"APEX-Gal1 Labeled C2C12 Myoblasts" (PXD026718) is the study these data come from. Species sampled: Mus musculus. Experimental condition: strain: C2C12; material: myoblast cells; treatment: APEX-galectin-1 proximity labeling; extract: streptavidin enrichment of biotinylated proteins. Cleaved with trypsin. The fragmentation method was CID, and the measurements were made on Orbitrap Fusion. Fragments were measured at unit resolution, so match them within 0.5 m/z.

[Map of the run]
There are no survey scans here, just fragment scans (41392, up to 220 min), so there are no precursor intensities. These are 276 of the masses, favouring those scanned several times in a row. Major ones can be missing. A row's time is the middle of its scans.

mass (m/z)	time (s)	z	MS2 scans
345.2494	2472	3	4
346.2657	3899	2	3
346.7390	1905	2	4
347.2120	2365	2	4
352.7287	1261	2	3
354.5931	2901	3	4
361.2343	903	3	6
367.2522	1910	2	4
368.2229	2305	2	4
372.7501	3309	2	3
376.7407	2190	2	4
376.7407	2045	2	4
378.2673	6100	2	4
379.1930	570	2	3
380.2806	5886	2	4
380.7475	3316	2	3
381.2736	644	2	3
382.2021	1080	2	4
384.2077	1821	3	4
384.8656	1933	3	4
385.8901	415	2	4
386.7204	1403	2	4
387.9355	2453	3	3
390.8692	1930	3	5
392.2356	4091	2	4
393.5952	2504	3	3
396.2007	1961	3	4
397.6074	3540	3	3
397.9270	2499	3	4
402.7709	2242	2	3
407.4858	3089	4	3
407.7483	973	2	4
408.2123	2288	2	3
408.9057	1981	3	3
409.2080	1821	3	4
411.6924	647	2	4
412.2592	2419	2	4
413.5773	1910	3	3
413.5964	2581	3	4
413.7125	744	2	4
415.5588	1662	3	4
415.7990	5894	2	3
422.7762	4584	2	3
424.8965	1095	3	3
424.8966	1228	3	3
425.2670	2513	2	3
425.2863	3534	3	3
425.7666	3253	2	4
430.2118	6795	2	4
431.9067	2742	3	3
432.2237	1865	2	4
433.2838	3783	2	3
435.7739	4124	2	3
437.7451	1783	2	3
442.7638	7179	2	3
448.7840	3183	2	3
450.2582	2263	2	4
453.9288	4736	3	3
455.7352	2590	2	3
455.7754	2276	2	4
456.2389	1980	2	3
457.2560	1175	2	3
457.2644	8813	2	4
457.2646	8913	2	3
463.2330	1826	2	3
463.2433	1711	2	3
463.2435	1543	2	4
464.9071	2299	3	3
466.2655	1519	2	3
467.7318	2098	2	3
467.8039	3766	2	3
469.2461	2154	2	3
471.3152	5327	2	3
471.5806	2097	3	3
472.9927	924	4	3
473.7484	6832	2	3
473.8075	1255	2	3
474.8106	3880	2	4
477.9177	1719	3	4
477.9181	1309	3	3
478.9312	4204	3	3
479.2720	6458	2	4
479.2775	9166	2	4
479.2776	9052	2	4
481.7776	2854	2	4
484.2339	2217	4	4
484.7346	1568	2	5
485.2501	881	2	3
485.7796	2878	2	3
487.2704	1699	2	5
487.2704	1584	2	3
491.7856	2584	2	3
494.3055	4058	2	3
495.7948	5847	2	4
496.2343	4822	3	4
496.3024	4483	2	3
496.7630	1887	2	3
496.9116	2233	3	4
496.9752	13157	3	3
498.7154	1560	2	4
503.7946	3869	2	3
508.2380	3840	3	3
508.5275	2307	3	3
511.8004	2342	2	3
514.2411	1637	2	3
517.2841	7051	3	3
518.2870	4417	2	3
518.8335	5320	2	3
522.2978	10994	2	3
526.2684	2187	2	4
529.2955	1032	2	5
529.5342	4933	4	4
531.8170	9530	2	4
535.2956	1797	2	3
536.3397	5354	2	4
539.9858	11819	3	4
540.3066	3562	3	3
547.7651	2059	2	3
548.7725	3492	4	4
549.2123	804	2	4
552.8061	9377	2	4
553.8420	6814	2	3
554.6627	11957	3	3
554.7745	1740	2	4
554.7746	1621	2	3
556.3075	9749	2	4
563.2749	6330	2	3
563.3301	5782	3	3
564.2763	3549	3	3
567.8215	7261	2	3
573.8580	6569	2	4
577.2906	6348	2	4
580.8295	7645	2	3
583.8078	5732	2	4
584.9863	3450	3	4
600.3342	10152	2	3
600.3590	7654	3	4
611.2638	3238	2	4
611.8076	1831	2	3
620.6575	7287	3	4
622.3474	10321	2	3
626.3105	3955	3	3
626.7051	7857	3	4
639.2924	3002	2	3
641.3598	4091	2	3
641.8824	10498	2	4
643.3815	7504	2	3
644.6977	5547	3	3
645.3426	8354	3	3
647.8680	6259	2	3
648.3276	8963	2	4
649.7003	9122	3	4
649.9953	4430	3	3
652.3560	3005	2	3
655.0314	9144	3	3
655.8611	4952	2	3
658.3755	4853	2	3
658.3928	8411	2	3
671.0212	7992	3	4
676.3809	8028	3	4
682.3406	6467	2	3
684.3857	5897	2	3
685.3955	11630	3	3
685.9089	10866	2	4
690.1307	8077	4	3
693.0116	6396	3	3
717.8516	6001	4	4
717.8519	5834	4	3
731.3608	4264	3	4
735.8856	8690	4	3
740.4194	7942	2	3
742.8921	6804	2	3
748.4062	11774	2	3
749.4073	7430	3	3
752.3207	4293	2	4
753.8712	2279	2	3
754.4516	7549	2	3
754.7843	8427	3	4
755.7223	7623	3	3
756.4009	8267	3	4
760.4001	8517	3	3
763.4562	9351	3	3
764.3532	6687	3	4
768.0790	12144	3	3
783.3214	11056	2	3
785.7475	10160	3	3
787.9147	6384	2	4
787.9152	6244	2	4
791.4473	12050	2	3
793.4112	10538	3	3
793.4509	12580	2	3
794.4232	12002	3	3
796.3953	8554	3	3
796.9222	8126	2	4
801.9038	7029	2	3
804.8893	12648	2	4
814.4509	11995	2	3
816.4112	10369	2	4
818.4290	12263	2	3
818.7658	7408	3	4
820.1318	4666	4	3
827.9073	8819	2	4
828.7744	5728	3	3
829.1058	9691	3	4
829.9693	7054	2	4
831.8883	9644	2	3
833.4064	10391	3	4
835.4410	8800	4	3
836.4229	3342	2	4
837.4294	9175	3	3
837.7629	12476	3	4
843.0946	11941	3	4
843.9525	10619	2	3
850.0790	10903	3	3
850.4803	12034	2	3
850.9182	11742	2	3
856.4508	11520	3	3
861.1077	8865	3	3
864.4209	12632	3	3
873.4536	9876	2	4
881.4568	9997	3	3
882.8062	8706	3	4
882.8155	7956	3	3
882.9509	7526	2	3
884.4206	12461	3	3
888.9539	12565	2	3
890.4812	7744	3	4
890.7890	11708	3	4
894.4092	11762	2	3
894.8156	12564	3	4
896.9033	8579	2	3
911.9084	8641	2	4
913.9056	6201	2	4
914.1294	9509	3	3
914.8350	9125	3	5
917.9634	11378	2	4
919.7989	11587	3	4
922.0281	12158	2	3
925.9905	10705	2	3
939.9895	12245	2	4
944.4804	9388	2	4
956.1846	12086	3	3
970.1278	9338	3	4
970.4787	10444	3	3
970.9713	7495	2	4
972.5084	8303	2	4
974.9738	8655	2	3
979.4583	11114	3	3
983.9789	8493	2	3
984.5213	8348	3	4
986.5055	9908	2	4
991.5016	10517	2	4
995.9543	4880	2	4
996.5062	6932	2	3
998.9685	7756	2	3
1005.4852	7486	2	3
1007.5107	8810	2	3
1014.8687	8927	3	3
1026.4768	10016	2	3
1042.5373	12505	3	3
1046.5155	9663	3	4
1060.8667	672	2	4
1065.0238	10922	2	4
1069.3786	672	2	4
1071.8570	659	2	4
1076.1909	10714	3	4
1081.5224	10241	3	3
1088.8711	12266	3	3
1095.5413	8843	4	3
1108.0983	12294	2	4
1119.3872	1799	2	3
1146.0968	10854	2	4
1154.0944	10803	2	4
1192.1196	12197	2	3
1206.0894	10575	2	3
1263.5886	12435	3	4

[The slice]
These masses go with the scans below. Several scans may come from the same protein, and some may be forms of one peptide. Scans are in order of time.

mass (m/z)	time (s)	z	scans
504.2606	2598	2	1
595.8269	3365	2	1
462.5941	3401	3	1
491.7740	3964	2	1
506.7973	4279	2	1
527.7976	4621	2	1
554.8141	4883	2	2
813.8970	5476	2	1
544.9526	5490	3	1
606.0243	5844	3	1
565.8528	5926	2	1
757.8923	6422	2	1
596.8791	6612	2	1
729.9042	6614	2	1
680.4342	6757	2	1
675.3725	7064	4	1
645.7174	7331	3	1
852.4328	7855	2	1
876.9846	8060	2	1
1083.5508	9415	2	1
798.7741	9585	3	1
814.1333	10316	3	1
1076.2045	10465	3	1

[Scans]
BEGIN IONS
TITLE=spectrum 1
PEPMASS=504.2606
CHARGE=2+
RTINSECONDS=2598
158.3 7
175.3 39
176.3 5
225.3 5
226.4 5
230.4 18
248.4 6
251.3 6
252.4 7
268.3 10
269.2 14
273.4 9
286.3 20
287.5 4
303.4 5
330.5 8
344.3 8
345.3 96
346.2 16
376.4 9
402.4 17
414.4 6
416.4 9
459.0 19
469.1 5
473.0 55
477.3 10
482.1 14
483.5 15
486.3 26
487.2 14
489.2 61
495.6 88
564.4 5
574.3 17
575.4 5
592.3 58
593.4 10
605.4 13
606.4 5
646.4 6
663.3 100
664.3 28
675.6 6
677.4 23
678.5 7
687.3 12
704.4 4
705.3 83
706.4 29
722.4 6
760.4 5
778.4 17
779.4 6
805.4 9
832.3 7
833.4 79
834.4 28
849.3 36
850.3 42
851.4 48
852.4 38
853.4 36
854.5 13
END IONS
Peak identities: 175.3 y1, 303.4 y2, 345.3 b1, 402.4 y3 or b2, 495.6 precursor-H2O^2, 646.4 y6-NH3, 663.3 y6, 664.3 y6 13C, 677.4 a5, 687.3 b5-H2O, 705.3 b5, 706.4 b5 13C, 833.4 b6, 834.4 b6 13C
Peptide call: [+229.1629]-DGGM[+15.9949]VQR
Conf.: high
Not ruled out: -
From: Protein CLEC16A (Clec16a, Q80U30)

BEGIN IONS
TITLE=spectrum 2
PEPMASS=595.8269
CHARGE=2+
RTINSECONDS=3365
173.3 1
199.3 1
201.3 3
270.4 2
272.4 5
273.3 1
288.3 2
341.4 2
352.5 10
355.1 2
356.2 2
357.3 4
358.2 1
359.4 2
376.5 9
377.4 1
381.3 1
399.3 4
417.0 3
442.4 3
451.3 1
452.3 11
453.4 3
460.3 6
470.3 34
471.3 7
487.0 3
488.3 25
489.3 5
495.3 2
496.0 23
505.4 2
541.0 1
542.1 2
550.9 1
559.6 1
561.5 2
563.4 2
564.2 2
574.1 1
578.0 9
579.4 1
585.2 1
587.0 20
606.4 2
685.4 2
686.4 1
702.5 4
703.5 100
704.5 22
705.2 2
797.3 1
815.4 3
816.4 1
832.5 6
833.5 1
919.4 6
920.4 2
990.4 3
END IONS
Peak identities: 201.3 b2, 272.4 b3, 352.5 y4^2, 376.5 y1, 377.4 y1 13C, 417.0 y5^2, 470.3 b5-H2O, 471.3 b5-H2O 13C, 488.3 b5, 489.3 b5 13C, 496.0 y7^2, 505.4 y2, 587.0 precursor-H2O^2, 703.5 y4, 704.5 y4 13C, 832.5 y5, 833.5 y5 13C, 919.4 y6, 920.4 y6 13C, 990.4 y7
Peptide call: SIASEPTEK[+229.1629]
Conf.: high
Not ruled out: -
From: Integrin alpha-1 (Itga1, Q3V3R4)

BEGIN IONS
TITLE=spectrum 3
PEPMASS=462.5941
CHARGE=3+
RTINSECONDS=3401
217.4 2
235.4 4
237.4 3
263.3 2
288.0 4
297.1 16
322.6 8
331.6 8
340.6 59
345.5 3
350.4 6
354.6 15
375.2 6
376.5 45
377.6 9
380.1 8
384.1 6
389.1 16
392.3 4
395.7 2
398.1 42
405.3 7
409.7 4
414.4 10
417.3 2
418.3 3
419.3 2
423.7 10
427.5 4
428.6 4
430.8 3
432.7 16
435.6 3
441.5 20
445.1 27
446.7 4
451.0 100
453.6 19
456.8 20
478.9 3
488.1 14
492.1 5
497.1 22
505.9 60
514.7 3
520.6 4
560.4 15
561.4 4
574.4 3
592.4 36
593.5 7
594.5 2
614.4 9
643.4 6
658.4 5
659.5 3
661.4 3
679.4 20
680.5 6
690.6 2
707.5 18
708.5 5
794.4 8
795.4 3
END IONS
Peak identities: 340.6 y4^2, 354.6 b4^2, 376.5 y1, 377.6 y1 13C, 398.1 b5^2, 417.3 a2, 441.5 b6^2, 456.8 precursor-H2O^3, 505.9 b7^2, 560.4 b3, 561.4 b3 13C, 574.4 y3-H2O, 592.4 y3, 593.5 y3 13C, 679.4 y4, 680.5 y4 13C, 707.5 b4, 708.5 b4 13C, 794.4 b5, 795.4 b5 13C
Peptide call: SK[+229.1629]DFSSEK[+229.1629]
Conf.: fairly high
Not ruled out: -
From: Monocarboxylate transporter 1 (Slc16a1, P53986)

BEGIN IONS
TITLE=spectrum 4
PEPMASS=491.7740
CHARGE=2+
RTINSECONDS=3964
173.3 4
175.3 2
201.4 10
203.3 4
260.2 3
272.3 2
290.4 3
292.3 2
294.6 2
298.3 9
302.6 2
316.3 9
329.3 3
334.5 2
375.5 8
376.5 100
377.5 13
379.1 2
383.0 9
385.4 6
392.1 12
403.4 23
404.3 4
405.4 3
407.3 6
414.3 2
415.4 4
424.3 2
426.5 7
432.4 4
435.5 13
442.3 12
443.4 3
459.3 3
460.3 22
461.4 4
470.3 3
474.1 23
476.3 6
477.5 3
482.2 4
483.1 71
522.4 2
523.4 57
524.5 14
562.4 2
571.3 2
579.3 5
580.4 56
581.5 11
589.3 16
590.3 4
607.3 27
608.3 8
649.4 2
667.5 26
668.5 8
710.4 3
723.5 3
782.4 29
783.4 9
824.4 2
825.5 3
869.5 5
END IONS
Peak identities: 173.3 a2, 201.4 b2, 298.3 b3-H2O, 316.3 b3, 376.5 y1, 377.5 y1 13C, 383.0 y5-H2O^2, 385.4 b4-H2O, 392.1 y5^2, 403.4 b4, 404.3 b4 13C, 435.5 y6^2, 442.3 b5-H2O, 443.4 b5-H2O 13C, 460.3 b5, 461.4 b5 13C, 483.1 precursor-H2O^2, 523.4 y2, 524.5 y2 13C, 562.4 y3-H2O, 580.4 y3, 581.5 y3 13C, 589.3 b6-H2O, 590.3 b6-H2O 13C, 607.3 b6, 608.3 b6 13C, 649.4 y4-H2O, 667.5 y4, 668.5 y4 13C, 782.4 y5, 783.4 y5 13C, 869.5 y6
Peptide call: LSDSGFK[+229.1629]
Conf.: high
Not ruled out: -
From: Complement C5 (C5, P06684)

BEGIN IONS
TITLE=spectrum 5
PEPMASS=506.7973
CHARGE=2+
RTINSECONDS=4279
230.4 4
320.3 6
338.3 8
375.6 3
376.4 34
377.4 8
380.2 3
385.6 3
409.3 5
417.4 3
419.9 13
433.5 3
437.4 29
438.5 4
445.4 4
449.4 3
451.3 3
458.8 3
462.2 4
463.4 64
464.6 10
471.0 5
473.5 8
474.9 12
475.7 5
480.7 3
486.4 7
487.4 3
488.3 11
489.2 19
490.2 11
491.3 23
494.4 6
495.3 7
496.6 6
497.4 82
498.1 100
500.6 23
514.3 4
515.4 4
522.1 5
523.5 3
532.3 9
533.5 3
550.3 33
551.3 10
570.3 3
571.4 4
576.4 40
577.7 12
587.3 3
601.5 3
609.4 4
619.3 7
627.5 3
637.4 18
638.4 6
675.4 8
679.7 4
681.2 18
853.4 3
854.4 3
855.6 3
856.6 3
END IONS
Peak identities: 376.4 y1, 377.4 y1 13C, 409.3 a4, 419.9 y5^2, 437.4 b4, 438.5 b4 13C, 445.4 y2-H2O, 463.4 y2, 464.6 y2 13C, 498.1 precursor-H2O^2, 532.3 b5-H2O, 533.5 b5-H2O 13C, 550.3 b5, 551.3 b5 13C, 576.4 y3, 609.4 a6, 619.3 b6-H2O, 637.4 b6, 638.4 b6 13C
Peptide call: SSYVLSK[+229.1629]
Conf.: high
Not ruled out: -
From: Glycerol-3-phosphate dehydrogenase, mitochondrial (Gpd2, Q64521)

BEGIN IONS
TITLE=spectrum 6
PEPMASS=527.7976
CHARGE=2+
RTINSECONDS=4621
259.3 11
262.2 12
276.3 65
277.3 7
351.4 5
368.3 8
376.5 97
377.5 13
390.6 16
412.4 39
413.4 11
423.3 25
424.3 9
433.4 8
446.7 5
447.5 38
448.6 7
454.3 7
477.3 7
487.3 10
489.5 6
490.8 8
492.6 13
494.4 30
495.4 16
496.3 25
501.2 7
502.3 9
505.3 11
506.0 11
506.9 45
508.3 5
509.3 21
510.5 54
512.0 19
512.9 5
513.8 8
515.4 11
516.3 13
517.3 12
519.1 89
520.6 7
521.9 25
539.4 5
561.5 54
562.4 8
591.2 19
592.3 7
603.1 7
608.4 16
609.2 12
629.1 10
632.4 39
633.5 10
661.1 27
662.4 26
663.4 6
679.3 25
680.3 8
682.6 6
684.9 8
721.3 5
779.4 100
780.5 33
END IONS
Peak identities: 259.3 b2-NH3, 276.3 b2, 376.5 y1, 377.5 y1 13C, 390.6 y5^2, 423.3 b3, 424.3 b3 13C, 447.5 y2, 448.6 y2 13C, 477.3 b4-NH3, 494.4 b4, 519.1 precursor-H2O^2, 561.5 y3, 562.4 y3 13C, 608.4 b5, 632.4 y4, 633.5 y4 13C, 679.3 b6, 680.3 b6 13C, 779.4 y5, 780.5 y5 13C
Peptide call: FQFANAK[+229.1629]
Conf.: high
Not ruled out: -
From: Glutamyl aminopeptidase (Enpep, P16406)

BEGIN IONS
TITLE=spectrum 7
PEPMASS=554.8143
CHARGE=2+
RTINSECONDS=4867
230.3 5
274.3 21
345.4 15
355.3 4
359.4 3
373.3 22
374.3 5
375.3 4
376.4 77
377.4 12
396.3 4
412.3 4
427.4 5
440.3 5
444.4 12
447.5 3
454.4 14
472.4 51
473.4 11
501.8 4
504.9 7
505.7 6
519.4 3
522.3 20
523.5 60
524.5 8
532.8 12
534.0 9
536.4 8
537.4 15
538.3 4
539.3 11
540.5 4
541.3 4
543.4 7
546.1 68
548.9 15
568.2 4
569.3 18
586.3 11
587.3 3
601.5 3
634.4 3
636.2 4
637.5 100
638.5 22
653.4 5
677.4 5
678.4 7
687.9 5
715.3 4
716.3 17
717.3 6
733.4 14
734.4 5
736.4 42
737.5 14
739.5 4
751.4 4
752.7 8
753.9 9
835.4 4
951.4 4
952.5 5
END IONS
Peak identities: 274.3 b3, 355.3 b4-H2O, 359.4 y1-NH3, 373.3 b4, 374.3 b4 13C, 376.4 y1, 377.4 y1 13C, 454.4 b5-H2O, 472.4 b5, 473.4 b5 13C, 523.5 y2, 524.5 y2 13C, 546.1 precursor-H2O^2, 586.3 b6, 587.3 b6 13C, 637.5 y3, 638.5 y3 13C, 733.4 b7, 734.4 b7 13C, 736.4 y4, 737.5 y4 13C
Peptide call: TGDVVNFK[+229.1629]
Conf.: high
Not ruled out: -
From: Integrin alpha-1 (Itga1, Q3V3R4)

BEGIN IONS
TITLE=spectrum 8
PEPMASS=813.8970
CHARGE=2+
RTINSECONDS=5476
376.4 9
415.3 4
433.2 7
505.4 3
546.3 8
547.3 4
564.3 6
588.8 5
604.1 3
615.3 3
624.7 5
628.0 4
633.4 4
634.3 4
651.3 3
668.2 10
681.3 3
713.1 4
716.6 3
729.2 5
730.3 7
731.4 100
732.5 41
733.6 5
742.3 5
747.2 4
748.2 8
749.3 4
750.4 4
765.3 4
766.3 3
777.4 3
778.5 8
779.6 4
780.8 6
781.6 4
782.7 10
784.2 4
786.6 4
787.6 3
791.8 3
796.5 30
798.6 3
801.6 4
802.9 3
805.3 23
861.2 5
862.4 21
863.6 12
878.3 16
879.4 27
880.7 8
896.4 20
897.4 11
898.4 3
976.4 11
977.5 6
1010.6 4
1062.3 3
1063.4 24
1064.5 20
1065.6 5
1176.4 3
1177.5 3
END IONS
Peak identities: 376.4 y1, 433.2 b4-H2O, 505.4 y2, 546.3 b5-H2O, 547.3 b5-H2O 13C, 564.3 b5, 588.8 y8^2, 633.4 b6-H2O, 651.3 b6, 668.2 y10^2, 731.4 y4, 732.5 y4 13C, 747.2 b7-H2O, 748.2 b7-NH3, 749.3 b7-NH3 13C, 765.3 b7, 862.4 y5, 878.3 b8-H2O, 879.4 b8-NH3, 896.4 b8, 897.4 b8 13C, 976.4 y6, 977.5 y6 13C, 1063.4 y7, 1064.5 y7 13C
Peptide call: EYSALSNMPEEK[+229.1629]
Conf.: high
Not ruled out: -
From: Glutamyl aminopeptidase (Enpep, P16406)

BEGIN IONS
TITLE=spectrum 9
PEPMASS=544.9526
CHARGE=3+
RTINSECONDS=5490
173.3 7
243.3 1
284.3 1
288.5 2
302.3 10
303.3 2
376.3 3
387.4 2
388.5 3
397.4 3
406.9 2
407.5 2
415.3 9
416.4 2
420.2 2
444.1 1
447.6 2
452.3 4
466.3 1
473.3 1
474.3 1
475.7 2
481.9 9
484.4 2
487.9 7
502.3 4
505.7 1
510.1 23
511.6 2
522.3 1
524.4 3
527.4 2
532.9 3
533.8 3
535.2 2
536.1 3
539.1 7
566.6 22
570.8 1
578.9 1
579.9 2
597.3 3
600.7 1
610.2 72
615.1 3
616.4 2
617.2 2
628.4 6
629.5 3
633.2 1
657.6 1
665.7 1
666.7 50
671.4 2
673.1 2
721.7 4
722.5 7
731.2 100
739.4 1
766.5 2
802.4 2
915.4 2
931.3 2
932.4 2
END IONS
Peak identities: 173.3 b2, 302.3 b3, 376.3 y1, 388.5 y4^2, 397.4 b4-H2O, 415.3 b4, 416.4 b4 13C, 452.3 y5^2, 481.9 y10-H2O^3, 484.4 b5-H2O, 502.3 b5, 510.1 y6^2, 566.6 y7^2, 610.2 y8^2, 628.4 y3, 666.7 y9^2, 731.2 y10^2
Peptide call: TAELSLDQFHDK[+229.1629]
Conf.: high
Not ruled out: -
From: Calnexin (Canx, P35564)

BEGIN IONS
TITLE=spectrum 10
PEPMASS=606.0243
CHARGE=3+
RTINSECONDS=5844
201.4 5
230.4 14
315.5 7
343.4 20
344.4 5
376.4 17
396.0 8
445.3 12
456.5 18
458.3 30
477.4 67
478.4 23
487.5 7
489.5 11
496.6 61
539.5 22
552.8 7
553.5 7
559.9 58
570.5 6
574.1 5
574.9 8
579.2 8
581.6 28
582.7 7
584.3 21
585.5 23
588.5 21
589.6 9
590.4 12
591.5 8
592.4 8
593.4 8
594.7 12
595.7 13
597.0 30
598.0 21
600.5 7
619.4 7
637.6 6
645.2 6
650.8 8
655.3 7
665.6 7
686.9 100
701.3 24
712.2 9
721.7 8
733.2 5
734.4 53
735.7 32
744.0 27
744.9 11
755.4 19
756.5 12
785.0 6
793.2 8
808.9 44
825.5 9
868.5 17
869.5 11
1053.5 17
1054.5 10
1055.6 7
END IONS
Peak identities: 376.4 y1, 396.0 y3^2, 445.3 b4, 458.3 y9^3, 496.6 y10^3 or y5^2, 539.5 y11^3, 552.8 y6^2, 581.6 y7^2, 655.3 b6, 686.9 y9^2, 712.2 b7 or b12-H2O^2, 744.0 y10^2, 808.9 y11^2, 825.5 b8
Peptide call: SLEDPLGINSGK[+229.1629]K[+229.1629]
Conf.: high
Not ruled out: -
From: Integrin alpha-1 (Itga1, Q3V3R4)

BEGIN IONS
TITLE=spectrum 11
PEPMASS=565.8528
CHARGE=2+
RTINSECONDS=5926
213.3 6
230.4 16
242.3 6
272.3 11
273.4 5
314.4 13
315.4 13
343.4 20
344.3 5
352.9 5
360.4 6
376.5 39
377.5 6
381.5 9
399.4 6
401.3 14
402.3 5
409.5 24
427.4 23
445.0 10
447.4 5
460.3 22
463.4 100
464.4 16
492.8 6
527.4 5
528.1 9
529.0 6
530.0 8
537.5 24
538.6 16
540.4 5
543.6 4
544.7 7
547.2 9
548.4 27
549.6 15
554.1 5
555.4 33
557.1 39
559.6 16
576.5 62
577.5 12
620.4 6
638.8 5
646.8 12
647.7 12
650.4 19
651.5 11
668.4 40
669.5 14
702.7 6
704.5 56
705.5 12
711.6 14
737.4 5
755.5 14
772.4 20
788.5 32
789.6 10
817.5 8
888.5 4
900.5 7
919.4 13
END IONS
Peak identities: 352.9 y4^2, 376.5 y1, 377.5 y1 13C, 399.4 a4, 409.5 y5^2, 427.4 b4, 445.0 y6^2, 463.4 y2, 464.4 y2 13C, 527.4 a5, 555.4 b5, 557.1 precursor-H2O^2, 576.5 y3, 577.5 y3 13C, 650.4 b6-H2O, 668.4 b6, 669.5 b6 13C, 704.5 y4, 705.5 y4 13C, 755.5 b7, 817.5 y5
Peptide call: ELAIQISK[+229.1629]
Conf.: high
Not ruled out: -
From: Integrin alpha-1 (Itga1, Q3V3R4)

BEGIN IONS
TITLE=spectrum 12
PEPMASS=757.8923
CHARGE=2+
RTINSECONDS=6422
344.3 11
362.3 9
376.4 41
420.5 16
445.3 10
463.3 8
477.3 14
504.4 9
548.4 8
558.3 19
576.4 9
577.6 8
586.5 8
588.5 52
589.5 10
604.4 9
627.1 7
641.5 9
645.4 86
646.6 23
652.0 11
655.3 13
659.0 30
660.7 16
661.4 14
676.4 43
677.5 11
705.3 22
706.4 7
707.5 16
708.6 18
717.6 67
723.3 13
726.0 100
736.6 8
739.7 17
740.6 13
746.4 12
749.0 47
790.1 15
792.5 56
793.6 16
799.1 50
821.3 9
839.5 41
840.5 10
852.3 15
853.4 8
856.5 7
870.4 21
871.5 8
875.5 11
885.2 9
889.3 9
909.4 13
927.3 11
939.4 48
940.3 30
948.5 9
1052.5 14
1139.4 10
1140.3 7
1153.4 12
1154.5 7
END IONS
Peak identities: 362.3 b3, 376.4 y1, 445.3 b4-H2O, 463.3 b4, 548.4 a5, 558.3 b5-H2O, 576.4 b5, 588.5 y3, 589.5 y3 13C, 645.4 y4, 659.0 y9^2, 705.3 b6-H2O, 706.4 b6-H2O 13C, 707.5 y10^2, 723.3 b6, 749.0 precursor-H2O^2, 792.5 y5, 793.6 y5 13C, 852.3 b7-H2O, 870.4 b7, 871.5 b7 13C, 909.4 b8-H2O, 927.3 b8, 939.4 y6, 940.3 y6 13C, 1052.5 y7
Peptide call: TPYTIM[+15.9949]FGPDK[+229.1629]
Conf.: high
Not ruled out: -
From: Calnexin (Canx, P35564)

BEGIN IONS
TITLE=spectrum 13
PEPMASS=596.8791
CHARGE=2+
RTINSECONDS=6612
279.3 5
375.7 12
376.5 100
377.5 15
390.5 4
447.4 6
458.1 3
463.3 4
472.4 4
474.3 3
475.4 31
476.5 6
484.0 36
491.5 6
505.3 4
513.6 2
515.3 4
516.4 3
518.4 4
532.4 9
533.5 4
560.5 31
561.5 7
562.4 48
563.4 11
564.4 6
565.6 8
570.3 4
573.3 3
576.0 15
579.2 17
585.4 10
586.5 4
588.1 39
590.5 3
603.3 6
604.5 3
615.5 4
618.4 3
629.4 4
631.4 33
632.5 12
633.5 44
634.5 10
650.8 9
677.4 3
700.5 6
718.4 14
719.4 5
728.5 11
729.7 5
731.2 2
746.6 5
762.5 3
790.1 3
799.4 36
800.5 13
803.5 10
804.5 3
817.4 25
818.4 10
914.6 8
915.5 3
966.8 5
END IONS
Peak identities: 376.5 y1, 377.5 y1 13C, 390.5 b3, 447.4 b4, 475.4 y2, 476.5 y2 13C, 484.0 y7^2, 560.5 b5, 561.5 b5 13C, 562.4 y3, 563.4 y3 13C, 588.1 precursor-H2O^2, 615.5 y4-H2O, 631.4 b6, 632.5 b6 13C, 633.5 y4, 634.5 y4 13C, 700.5 b7-H2O, 718.4 b7, 719.4 b7 13C, 728.5 y5-H2O, 746.6 y5, 799.4 b8-H2O, 800.5 b8-H2O 13C, 803.5 y6, 804.5 y6 13C, 817.4 b8, 818.4 b8 13C, 966.8 y7
Peptide call: LLYGLASVK[+229.1629]
Conf.: high
Not ruled out: -
From: Glutamyl aminopeptidase (Enpep, P16406)

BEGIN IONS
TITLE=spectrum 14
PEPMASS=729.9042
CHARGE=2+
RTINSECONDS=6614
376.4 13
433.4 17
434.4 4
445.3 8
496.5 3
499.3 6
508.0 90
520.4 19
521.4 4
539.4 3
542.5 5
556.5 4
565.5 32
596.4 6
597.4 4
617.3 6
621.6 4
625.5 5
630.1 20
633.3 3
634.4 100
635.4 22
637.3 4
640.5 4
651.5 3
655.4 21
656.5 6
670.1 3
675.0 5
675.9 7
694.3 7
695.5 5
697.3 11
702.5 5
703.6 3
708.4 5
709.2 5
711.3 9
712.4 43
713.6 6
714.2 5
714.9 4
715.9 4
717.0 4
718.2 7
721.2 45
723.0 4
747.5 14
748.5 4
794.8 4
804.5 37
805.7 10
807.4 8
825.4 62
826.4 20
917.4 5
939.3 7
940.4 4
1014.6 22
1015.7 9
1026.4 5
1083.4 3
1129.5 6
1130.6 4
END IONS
Compared with scan 10, the neutral mass is about 357.26 Da lighter. The peaks in common include scan 10's b4, b6, b8 and y1. Shifted by that mass, divided by the ion's charge: scan 10's y9^2 to 508.0 (y8^2 here), y10^2 to 565.5 (y9^2 here), y11^2 to 630.1 (y10^2 here).
Peak identities: 376.4 y1, 433.4 y2, 434.4 y2 13C, 445.3 b4, 508.0 y8^2, 520.4 y3, 521.4 y3 13C, 565.5 y9^2, 617.3 y4-NH3, 630.1 y10^2, 634.4 y4, 635.4 y4 13C, 637.3 b6-H2O, 655.4 b6, 656.5 b6 13C, 694.3 b7-H2O, 712.4 b7, 721.2 precursor-H2O^2, 747.5 y5, 748.5 y5 13C, 804.5 y6, 805.7 y6 13C, 807.4 b8-H2O, 825.4 b8, 826.4 b8 13C, 1014.6 y8, 1015.7 y8 13C, 1129.5 y9, 1130.6 y9 13C
Peptide call: SLEDPLGINSGK[+229.1629]
Conf.: high
Not ruled out: -
From: Integrin alpha-1 (Itga1, Q3V3R4)

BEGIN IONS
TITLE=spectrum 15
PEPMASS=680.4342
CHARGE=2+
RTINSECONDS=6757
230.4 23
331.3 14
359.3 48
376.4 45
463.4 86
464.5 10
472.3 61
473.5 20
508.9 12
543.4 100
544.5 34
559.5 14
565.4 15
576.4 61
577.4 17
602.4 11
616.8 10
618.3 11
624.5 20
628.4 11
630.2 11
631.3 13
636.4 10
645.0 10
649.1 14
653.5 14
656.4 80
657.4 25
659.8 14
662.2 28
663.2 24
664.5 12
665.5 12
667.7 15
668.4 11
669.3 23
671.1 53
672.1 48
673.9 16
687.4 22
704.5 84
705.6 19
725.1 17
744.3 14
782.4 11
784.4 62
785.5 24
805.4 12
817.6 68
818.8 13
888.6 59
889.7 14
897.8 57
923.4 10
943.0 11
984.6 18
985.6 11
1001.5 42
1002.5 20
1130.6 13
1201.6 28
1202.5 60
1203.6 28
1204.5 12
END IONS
Relative to scan 11, this peptide measures about 229.16 Da heavier. Shared peaks include scan 11's y1, y2, y3, y4 and y5. Moved by the same mass: scan 11's b4 to 656.4, b5 to 784.4, b6 to 897.8, b7 to 984.6.
Peak identities: 331.3 a1, 359.3 b1, 376.4 y1, 463.4 y2, 464.5 y2 13C, 472.3 b2, 473.5 b2 13C, 543.4 b3, 544.5 b3 13C, 576.4 y3, 577.4 y3 13C, 656.4 b4, 657.4 b4 13C, 671.1 precursor-H2O^2, 687.4 y4-NH3, 704.5 y4, 705.6 y4 13C, 784.4 b5, 785.5 b5 13C, 817.6 y5, 818.8 y5 13C, 888.6 y6, 889.7 y6 13C, 897.8 b6, 984.6 b7, 985.6 b7 13C, 1001.5 y7, 1002.5 y7 13C
Peptide call: [+229.1629]-ELAIQISK[+229.1629]
Conf.: high
Not ruled out: -
From: Integrin alpha-1 (Itga1, Q3V3R4)

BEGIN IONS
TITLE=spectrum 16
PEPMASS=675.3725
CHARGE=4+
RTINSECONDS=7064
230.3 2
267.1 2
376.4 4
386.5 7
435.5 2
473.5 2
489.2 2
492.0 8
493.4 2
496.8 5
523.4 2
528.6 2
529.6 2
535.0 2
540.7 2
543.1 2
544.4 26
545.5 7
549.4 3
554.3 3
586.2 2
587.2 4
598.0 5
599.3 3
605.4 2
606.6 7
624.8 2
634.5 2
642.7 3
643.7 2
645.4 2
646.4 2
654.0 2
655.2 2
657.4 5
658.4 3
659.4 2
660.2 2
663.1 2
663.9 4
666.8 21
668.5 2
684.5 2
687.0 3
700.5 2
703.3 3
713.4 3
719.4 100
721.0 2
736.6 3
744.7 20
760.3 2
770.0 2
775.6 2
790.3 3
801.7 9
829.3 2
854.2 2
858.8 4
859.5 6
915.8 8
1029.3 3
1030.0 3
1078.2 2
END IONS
Peak identities: 492.0 b6^2, 544.4 b2, 545.5 b2 13C, 549.4 b7^2, 719.4 y16^3, 744.7 y10^2, 801.7 y11^2, 915.8 y13^2
Peptide call: WK[+229.1629]PPMIDNPNYQGIWK[+229.1629]PR
Conf.: high
Not ruled out: -
From: Calnexin (Canx, P35564)

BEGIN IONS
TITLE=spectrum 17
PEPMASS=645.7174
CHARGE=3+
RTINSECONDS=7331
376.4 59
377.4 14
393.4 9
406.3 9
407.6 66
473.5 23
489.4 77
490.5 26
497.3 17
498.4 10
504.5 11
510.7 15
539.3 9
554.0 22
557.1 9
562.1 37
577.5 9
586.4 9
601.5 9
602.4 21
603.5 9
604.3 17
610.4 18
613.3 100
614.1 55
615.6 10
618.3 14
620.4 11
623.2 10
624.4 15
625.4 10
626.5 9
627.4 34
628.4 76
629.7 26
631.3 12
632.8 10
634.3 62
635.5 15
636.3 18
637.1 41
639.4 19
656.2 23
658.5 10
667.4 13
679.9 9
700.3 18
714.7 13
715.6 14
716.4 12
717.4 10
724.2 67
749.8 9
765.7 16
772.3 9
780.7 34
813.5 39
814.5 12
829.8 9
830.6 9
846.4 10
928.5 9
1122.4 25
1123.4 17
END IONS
Peak identities: 376.4 y1, 377.4 y1 13C, 406.3 b3, 489.4 y2, 490.5 y2 13C, 504.5 b6^2, 562.1 b7^2, 602.4 y3, 603.5 y3 13C, 610.4 b8^2, 667.4 b9^2, 700.3 y8^2, 724.2 b10^2, 765.7 y9^2, 780.7 b11^2, 813.5 y5, 814.5 y5 13C, 928.5 y6
Peptide call: YLEMLK[+229.1629]DPNIIK[+229.1629]
Conf.: high
Not ruled out: -
From: Glutamyl aminopeptidase (Enpep, P16406)

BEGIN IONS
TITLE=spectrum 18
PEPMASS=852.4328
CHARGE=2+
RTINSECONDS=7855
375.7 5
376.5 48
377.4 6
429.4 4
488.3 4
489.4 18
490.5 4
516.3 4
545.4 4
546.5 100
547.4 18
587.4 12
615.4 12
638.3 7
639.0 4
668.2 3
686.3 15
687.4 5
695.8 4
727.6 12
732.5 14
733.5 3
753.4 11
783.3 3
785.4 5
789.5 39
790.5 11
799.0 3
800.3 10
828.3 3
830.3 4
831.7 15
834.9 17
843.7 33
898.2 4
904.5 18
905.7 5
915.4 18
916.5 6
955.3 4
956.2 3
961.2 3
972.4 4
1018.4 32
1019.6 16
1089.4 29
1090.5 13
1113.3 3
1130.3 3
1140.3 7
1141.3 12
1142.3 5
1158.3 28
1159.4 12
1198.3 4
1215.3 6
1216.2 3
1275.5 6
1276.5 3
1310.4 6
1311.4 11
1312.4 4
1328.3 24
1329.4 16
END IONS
Peak identities: 376.5 y1, 377.4 y1 13C, 429.4 b4, 489.4 y2, 490.5 y2 13C, 545.4 y8^2, 546.5 y3, 547.4 y3 13C, 587.4 a5, 615.4 b5, 668.2 b6-H2O, 686.3 b6, 687.4 b6 13C, 695.8 y10^2, 732.5 y4, 733.5 y4 13C, 753.4 y11^2, 783.3 b7-NH3, 789.5 y5, 790.5 y5 13C, 800.3 b7, 843.7 precursor-H2O^2, 898.2 b8-NH3, 904.5 y6, 905.7 y6 13C, 915.4 b8, 916.5 b8 13C, 955.3 b9-NH3, 972.4 b9, 1018.4 y7, 1019.6 y7 13C, 1089.4 y8, 1090.5 y8 13C, 1140.3 b10-H2O, 1141.3 b10-NH3, 1142.3 b10-NH3 13C, 1158.3 b10, 1159.4 b10 13C
Peptide call: VVDDWANDGWGLK[+229.1629]
Conf.: high
Not ruled out: -
From: Calnexin (Canx, P35564)

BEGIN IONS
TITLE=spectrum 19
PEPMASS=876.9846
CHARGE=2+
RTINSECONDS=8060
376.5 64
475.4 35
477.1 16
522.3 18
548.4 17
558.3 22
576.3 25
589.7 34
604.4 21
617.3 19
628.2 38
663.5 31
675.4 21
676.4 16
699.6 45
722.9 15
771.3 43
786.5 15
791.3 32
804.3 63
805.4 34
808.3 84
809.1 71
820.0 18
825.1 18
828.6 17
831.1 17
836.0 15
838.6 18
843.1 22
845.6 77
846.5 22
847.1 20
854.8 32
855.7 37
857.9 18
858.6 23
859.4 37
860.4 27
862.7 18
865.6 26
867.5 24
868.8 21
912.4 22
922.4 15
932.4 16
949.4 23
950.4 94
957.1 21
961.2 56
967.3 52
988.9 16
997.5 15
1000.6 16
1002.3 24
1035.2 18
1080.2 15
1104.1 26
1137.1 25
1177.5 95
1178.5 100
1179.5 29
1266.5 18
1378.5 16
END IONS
Peak identities: 376.5 y1, 475.4 y2, 548.4 a5, 558.3 b5-H2O, 576.3 b5, 589.7 y8^2, 604.4 y3, 675.4 y4, 771.3 y11^2, 786.5 y5-H2O, 804.3 y5, 805.4 y5 13C, 949.4 b8, 1177.5 y8
Peptide call: LVSEFPYIEAEVK[+229.1629]
Conf.: high
Not ruled out: -
From: Glycerol-3-phosphate dehydrogenase, mitochondrial (Gpd2, Q64521)

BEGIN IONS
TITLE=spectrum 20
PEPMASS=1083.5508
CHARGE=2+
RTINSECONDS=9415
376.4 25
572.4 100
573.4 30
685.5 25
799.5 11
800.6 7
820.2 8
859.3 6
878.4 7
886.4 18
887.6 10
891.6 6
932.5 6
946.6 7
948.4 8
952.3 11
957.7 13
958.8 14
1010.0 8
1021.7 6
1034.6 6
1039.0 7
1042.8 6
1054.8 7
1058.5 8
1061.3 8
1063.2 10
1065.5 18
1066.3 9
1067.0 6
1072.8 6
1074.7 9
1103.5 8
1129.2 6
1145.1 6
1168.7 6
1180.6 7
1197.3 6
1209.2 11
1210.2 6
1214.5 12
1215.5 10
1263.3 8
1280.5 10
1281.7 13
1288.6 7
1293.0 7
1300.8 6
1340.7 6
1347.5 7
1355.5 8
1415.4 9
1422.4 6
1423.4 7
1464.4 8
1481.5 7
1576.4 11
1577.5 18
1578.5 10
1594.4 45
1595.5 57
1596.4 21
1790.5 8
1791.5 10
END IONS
Peak identities: 376.4 y1, 572.4 y3, 573.4 y3 13C, 685.5 y4, 799.5 y5, 886.4 y6, 887.6 y6 13C, 952.3 b8, 957.7 y7, 1063.2 b9-NH3, 1074.7 precursor-H2O^2, 1214.5 y9, 1215.5 y9 13C, 1280.5 b11, 1464.4 b13-NH3, 1481.5 b13, 1577.5 b14-NH3, 1578.5 b14-NH3 13C, 1594.4 b14
Peptide call: TSDFWDSLQEASNLPVK[+229.1629]
Conf.: high
Not ruled out: -
From: Glutamyl aminopeptidase (Enpep, P16406)

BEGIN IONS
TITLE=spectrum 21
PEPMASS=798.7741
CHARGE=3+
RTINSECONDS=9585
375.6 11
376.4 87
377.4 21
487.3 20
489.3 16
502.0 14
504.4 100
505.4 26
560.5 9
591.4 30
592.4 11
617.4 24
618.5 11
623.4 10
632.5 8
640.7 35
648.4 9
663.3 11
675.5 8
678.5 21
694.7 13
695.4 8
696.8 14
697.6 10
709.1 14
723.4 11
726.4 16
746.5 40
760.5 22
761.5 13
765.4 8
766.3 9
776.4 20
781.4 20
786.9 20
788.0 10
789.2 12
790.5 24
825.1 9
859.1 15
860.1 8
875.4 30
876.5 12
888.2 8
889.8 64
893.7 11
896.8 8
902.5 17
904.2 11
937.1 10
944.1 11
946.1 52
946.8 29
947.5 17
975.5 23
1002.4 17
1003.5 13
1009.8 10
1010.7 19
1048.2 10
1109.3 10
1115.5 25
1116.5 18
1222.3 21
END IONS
Peak identities: 376.4 y1, 377.4 y1 13C, 487.3 y2-NH3, 502.0 b9^2, 504.4 y2, 505.4 y2 13C, 591.4 b5, 592.4 b5 13C, 617.4 y3, 618.5 y3 13C, 640.7 y9^2, 675.5 b12^2, 678.5 b6, 746.5 y4, 760.5 b14^2, 825.1 b15^2, 859.1 y13^2, 875.4 y5, 876.5 y5 13C, 889.8 b16^2, 902.5 y14^2, 946.1 b17^2, 1048.2 y16^2
Peptide call: TVVQYSPNLIFSGIEEIQK[+229.1629]
Conf.: high
Not ruled out: -
From: Integrin alpha-1 (Itga1, Q3V3R4)

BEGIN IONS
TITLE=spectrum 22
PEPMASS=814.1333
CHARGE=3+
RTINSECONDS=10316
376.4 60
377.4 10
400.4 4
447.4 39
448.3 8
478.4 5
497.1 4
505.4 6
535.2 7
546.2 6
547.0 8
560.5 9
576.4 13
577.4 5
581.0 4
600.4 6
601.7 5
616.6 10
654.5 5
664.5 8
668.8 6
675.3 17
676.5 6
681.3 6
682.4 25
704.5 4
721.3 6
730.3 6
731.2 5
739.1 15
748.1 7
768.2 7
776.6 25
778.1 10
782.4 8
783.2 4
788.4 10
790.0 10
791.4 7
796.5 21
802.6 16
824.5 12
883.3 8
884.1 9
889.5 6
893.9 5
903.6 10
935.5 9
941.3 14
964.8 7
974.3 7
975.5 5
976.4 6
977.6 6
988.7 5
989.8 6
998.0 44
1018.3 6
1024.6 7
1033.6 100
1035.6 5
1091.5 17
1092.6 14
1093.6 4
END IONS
Peak identities: 376.4 y1, 377.4 y1 13C, 400.4 b2, 447.4 y2, 448.3 y2 13C, 560.5 y3, 776.6 b14^2 or y5, 788.4 b6, 889.5 y6, 935.5 b7, 941.3 b17^2, 976.4 y7, 1091.5 b9, 1092.6 b9 13C
Peptide call: [+229.1629]-AVGAFLFGVSASQSLTDIAK[+229.1629]
Conf.: high
Not ruled out: -
From: Isoform 2 of Phospholipid phosphatase 1 (Plpp1, Q61469-2) (or a close relative)

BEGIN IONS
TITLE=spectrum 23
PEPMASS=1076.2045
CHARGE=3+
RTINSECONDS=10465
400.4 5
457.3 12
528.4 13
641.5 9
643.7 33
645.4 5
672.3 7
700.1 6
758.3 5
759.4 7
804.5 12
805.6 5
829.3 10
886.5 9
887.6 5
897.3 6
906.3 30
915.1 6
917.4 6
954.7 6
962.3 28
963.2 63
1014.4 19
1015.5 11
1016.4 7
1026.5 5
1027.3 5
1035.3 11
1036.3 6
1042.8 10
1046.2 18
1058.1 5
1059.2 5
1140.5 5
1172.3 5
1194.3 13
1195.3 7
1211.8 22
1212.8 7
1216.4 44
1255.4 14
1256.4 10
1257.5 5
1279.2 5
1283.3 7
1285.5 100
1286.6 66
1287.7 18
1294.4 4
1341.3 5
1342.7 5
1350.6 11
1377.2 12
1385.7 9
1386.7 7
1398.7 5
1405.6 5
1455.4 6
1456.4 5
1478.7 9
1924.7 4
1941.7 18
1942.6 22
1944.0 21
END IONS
Peak identities: 457.3 y4, 528.4 y5, 641.5 y6, 643.7 y12^2, 672.3 b6, 759.4 b7, 804.5 y7, 805.6 y7 13C, 829.3 y16^2 or b15^2, 886.5 y17^2, 906.3 b17-H2O^2, 915.1 b17^2, 917.4 y8, 962.3 b18-H2O^2, 1035.3 b9, 1036.3 b9 13C, 1059.2 y20-H2O^2, 1211.8 b23^2, 1255.4 b11, 1256.4 b11 13C, 1285.5 y12, 1286.6 y12 13C, 1350.6 b25^2, 1377.2 b26-H2O^2 or b26-NH3^2, 1385.7 b26^2, 1398.7 y13, 1455.4 b13, 1456.4 b13 13C, 1478.7 b28^2, 1924.7 b18-NH3, 1941.7 b18, 1942.6 b18 13C
Peptide call: M[+15.9949]NEPLASYLGYTVNSATIPGDVLYIAGQPR
Conf.: fairly high
Not ruled out: MNEP[+15.9949]LASYLGYTVNSATIPGDVLYIAGQPR - very low
From: Integrin alpha-1 (Itga1, Q3V3R4)

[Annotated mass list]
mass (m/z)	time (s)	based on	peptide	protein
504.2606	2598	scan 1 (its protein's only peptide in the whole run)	[+229.1629]-DGGM[+15.9949]VQR	Clec16a (rests on one peptide)
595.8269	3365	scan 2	SIASEPTEK[+229.1629]	Itga1
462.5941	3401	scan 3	SK[+229.1629]DFSSEK[+229.1629]	Slc16a1
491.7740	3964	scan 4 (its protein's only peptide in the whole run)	LSDSGFK[+229.1629]	C5 (rests on one peptide)
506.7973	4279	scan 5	SSYVLSK[+229.1629]	Gpd2
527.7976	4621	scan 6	FQFANAK[+229.1629]	Enpep
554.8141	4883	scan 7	TGDVVNFK[+229.1629]	Itga1
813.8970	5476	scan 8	EYSALSNMPEEK[+229.1629]	Enpep
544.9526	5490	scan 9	TAELSLDQFHDK[+229.1629]	Canx
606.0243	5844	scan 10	SLEDPLGINSGK[+229.1629]K[+229.1629]	Itga1
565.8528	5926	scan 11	ELAIQISK[+229.1629]	Itga1
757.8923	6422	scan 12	TPYTIM[+15.9949]FGPDK[+229.1629]	Canx
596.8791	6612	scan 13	LLYGLASVK[+229.1629]	Enpep
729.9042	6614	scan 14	SLEDPLGINSGK[+229.1629]	Itga1
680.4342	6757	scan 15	[+229.1629]-ELAIQISK[+229.1629]	Itga1
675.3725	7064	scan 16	WK[+229.1629]PPMIDNPNYQGIWK[+229.1629]PR	Canx
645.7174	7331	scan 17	YLEMLK[+229.1629]DPNIIK[+229.1629]	Enpep
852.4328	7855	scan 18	VVDDWANDGWGLK[+229.1629]	Canx
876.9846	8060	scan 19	LVSEFPYIEAEVK[+229.1629]	Gpd2
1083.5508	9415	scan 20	TSDFWDSLQEASNLPVK[+229.1629]	Enpep
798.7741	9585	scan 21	TVVQYSPNLIFSGIEEIQK[+229.1629]	Itga1
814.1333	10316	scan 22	[+229.1629]-AVGAFLFGVSASQSLTDIAK[+229.1629]	Plpp1 (or a close relative)
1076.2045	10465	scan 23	M[+15.9949]NEPLASYLGYTVNSATIPGDVLYIAGQPR (site uncertain)	Itga1

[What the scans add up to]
- Scans 2, 7, 10, 11, 14, 15, 21 and 23: 7 peptides of Integrin alpha-1 (Itga1, Q3V3R4). These scans cover residues 329-337, 428-457, 856-874, 894-901, 1033-1045 and 1126-1133 of its 1179 residues.
- Scans 5 and 19: 2 peptides of Glycerol-3-phosphate dehydrogenase, mitochondrial (Gpd2, Q64521). These scans cover residues 191-197 and 526-538 of its 727 residues.
- Scans 6, 8, 13, 17 and 20: 5 peptides of Glutamyl aminopeptidase (Enpep, P16406). These scans cover residues 244-255, 501-524, 810-818 and 826-837 of its 945 residues.
- Scans 9, 12, 16 and 18: 4 peptides of Calnexin (Canx, P35564). These scans cover residues 172-194, 384-401 and 447-459 of its 591 residues.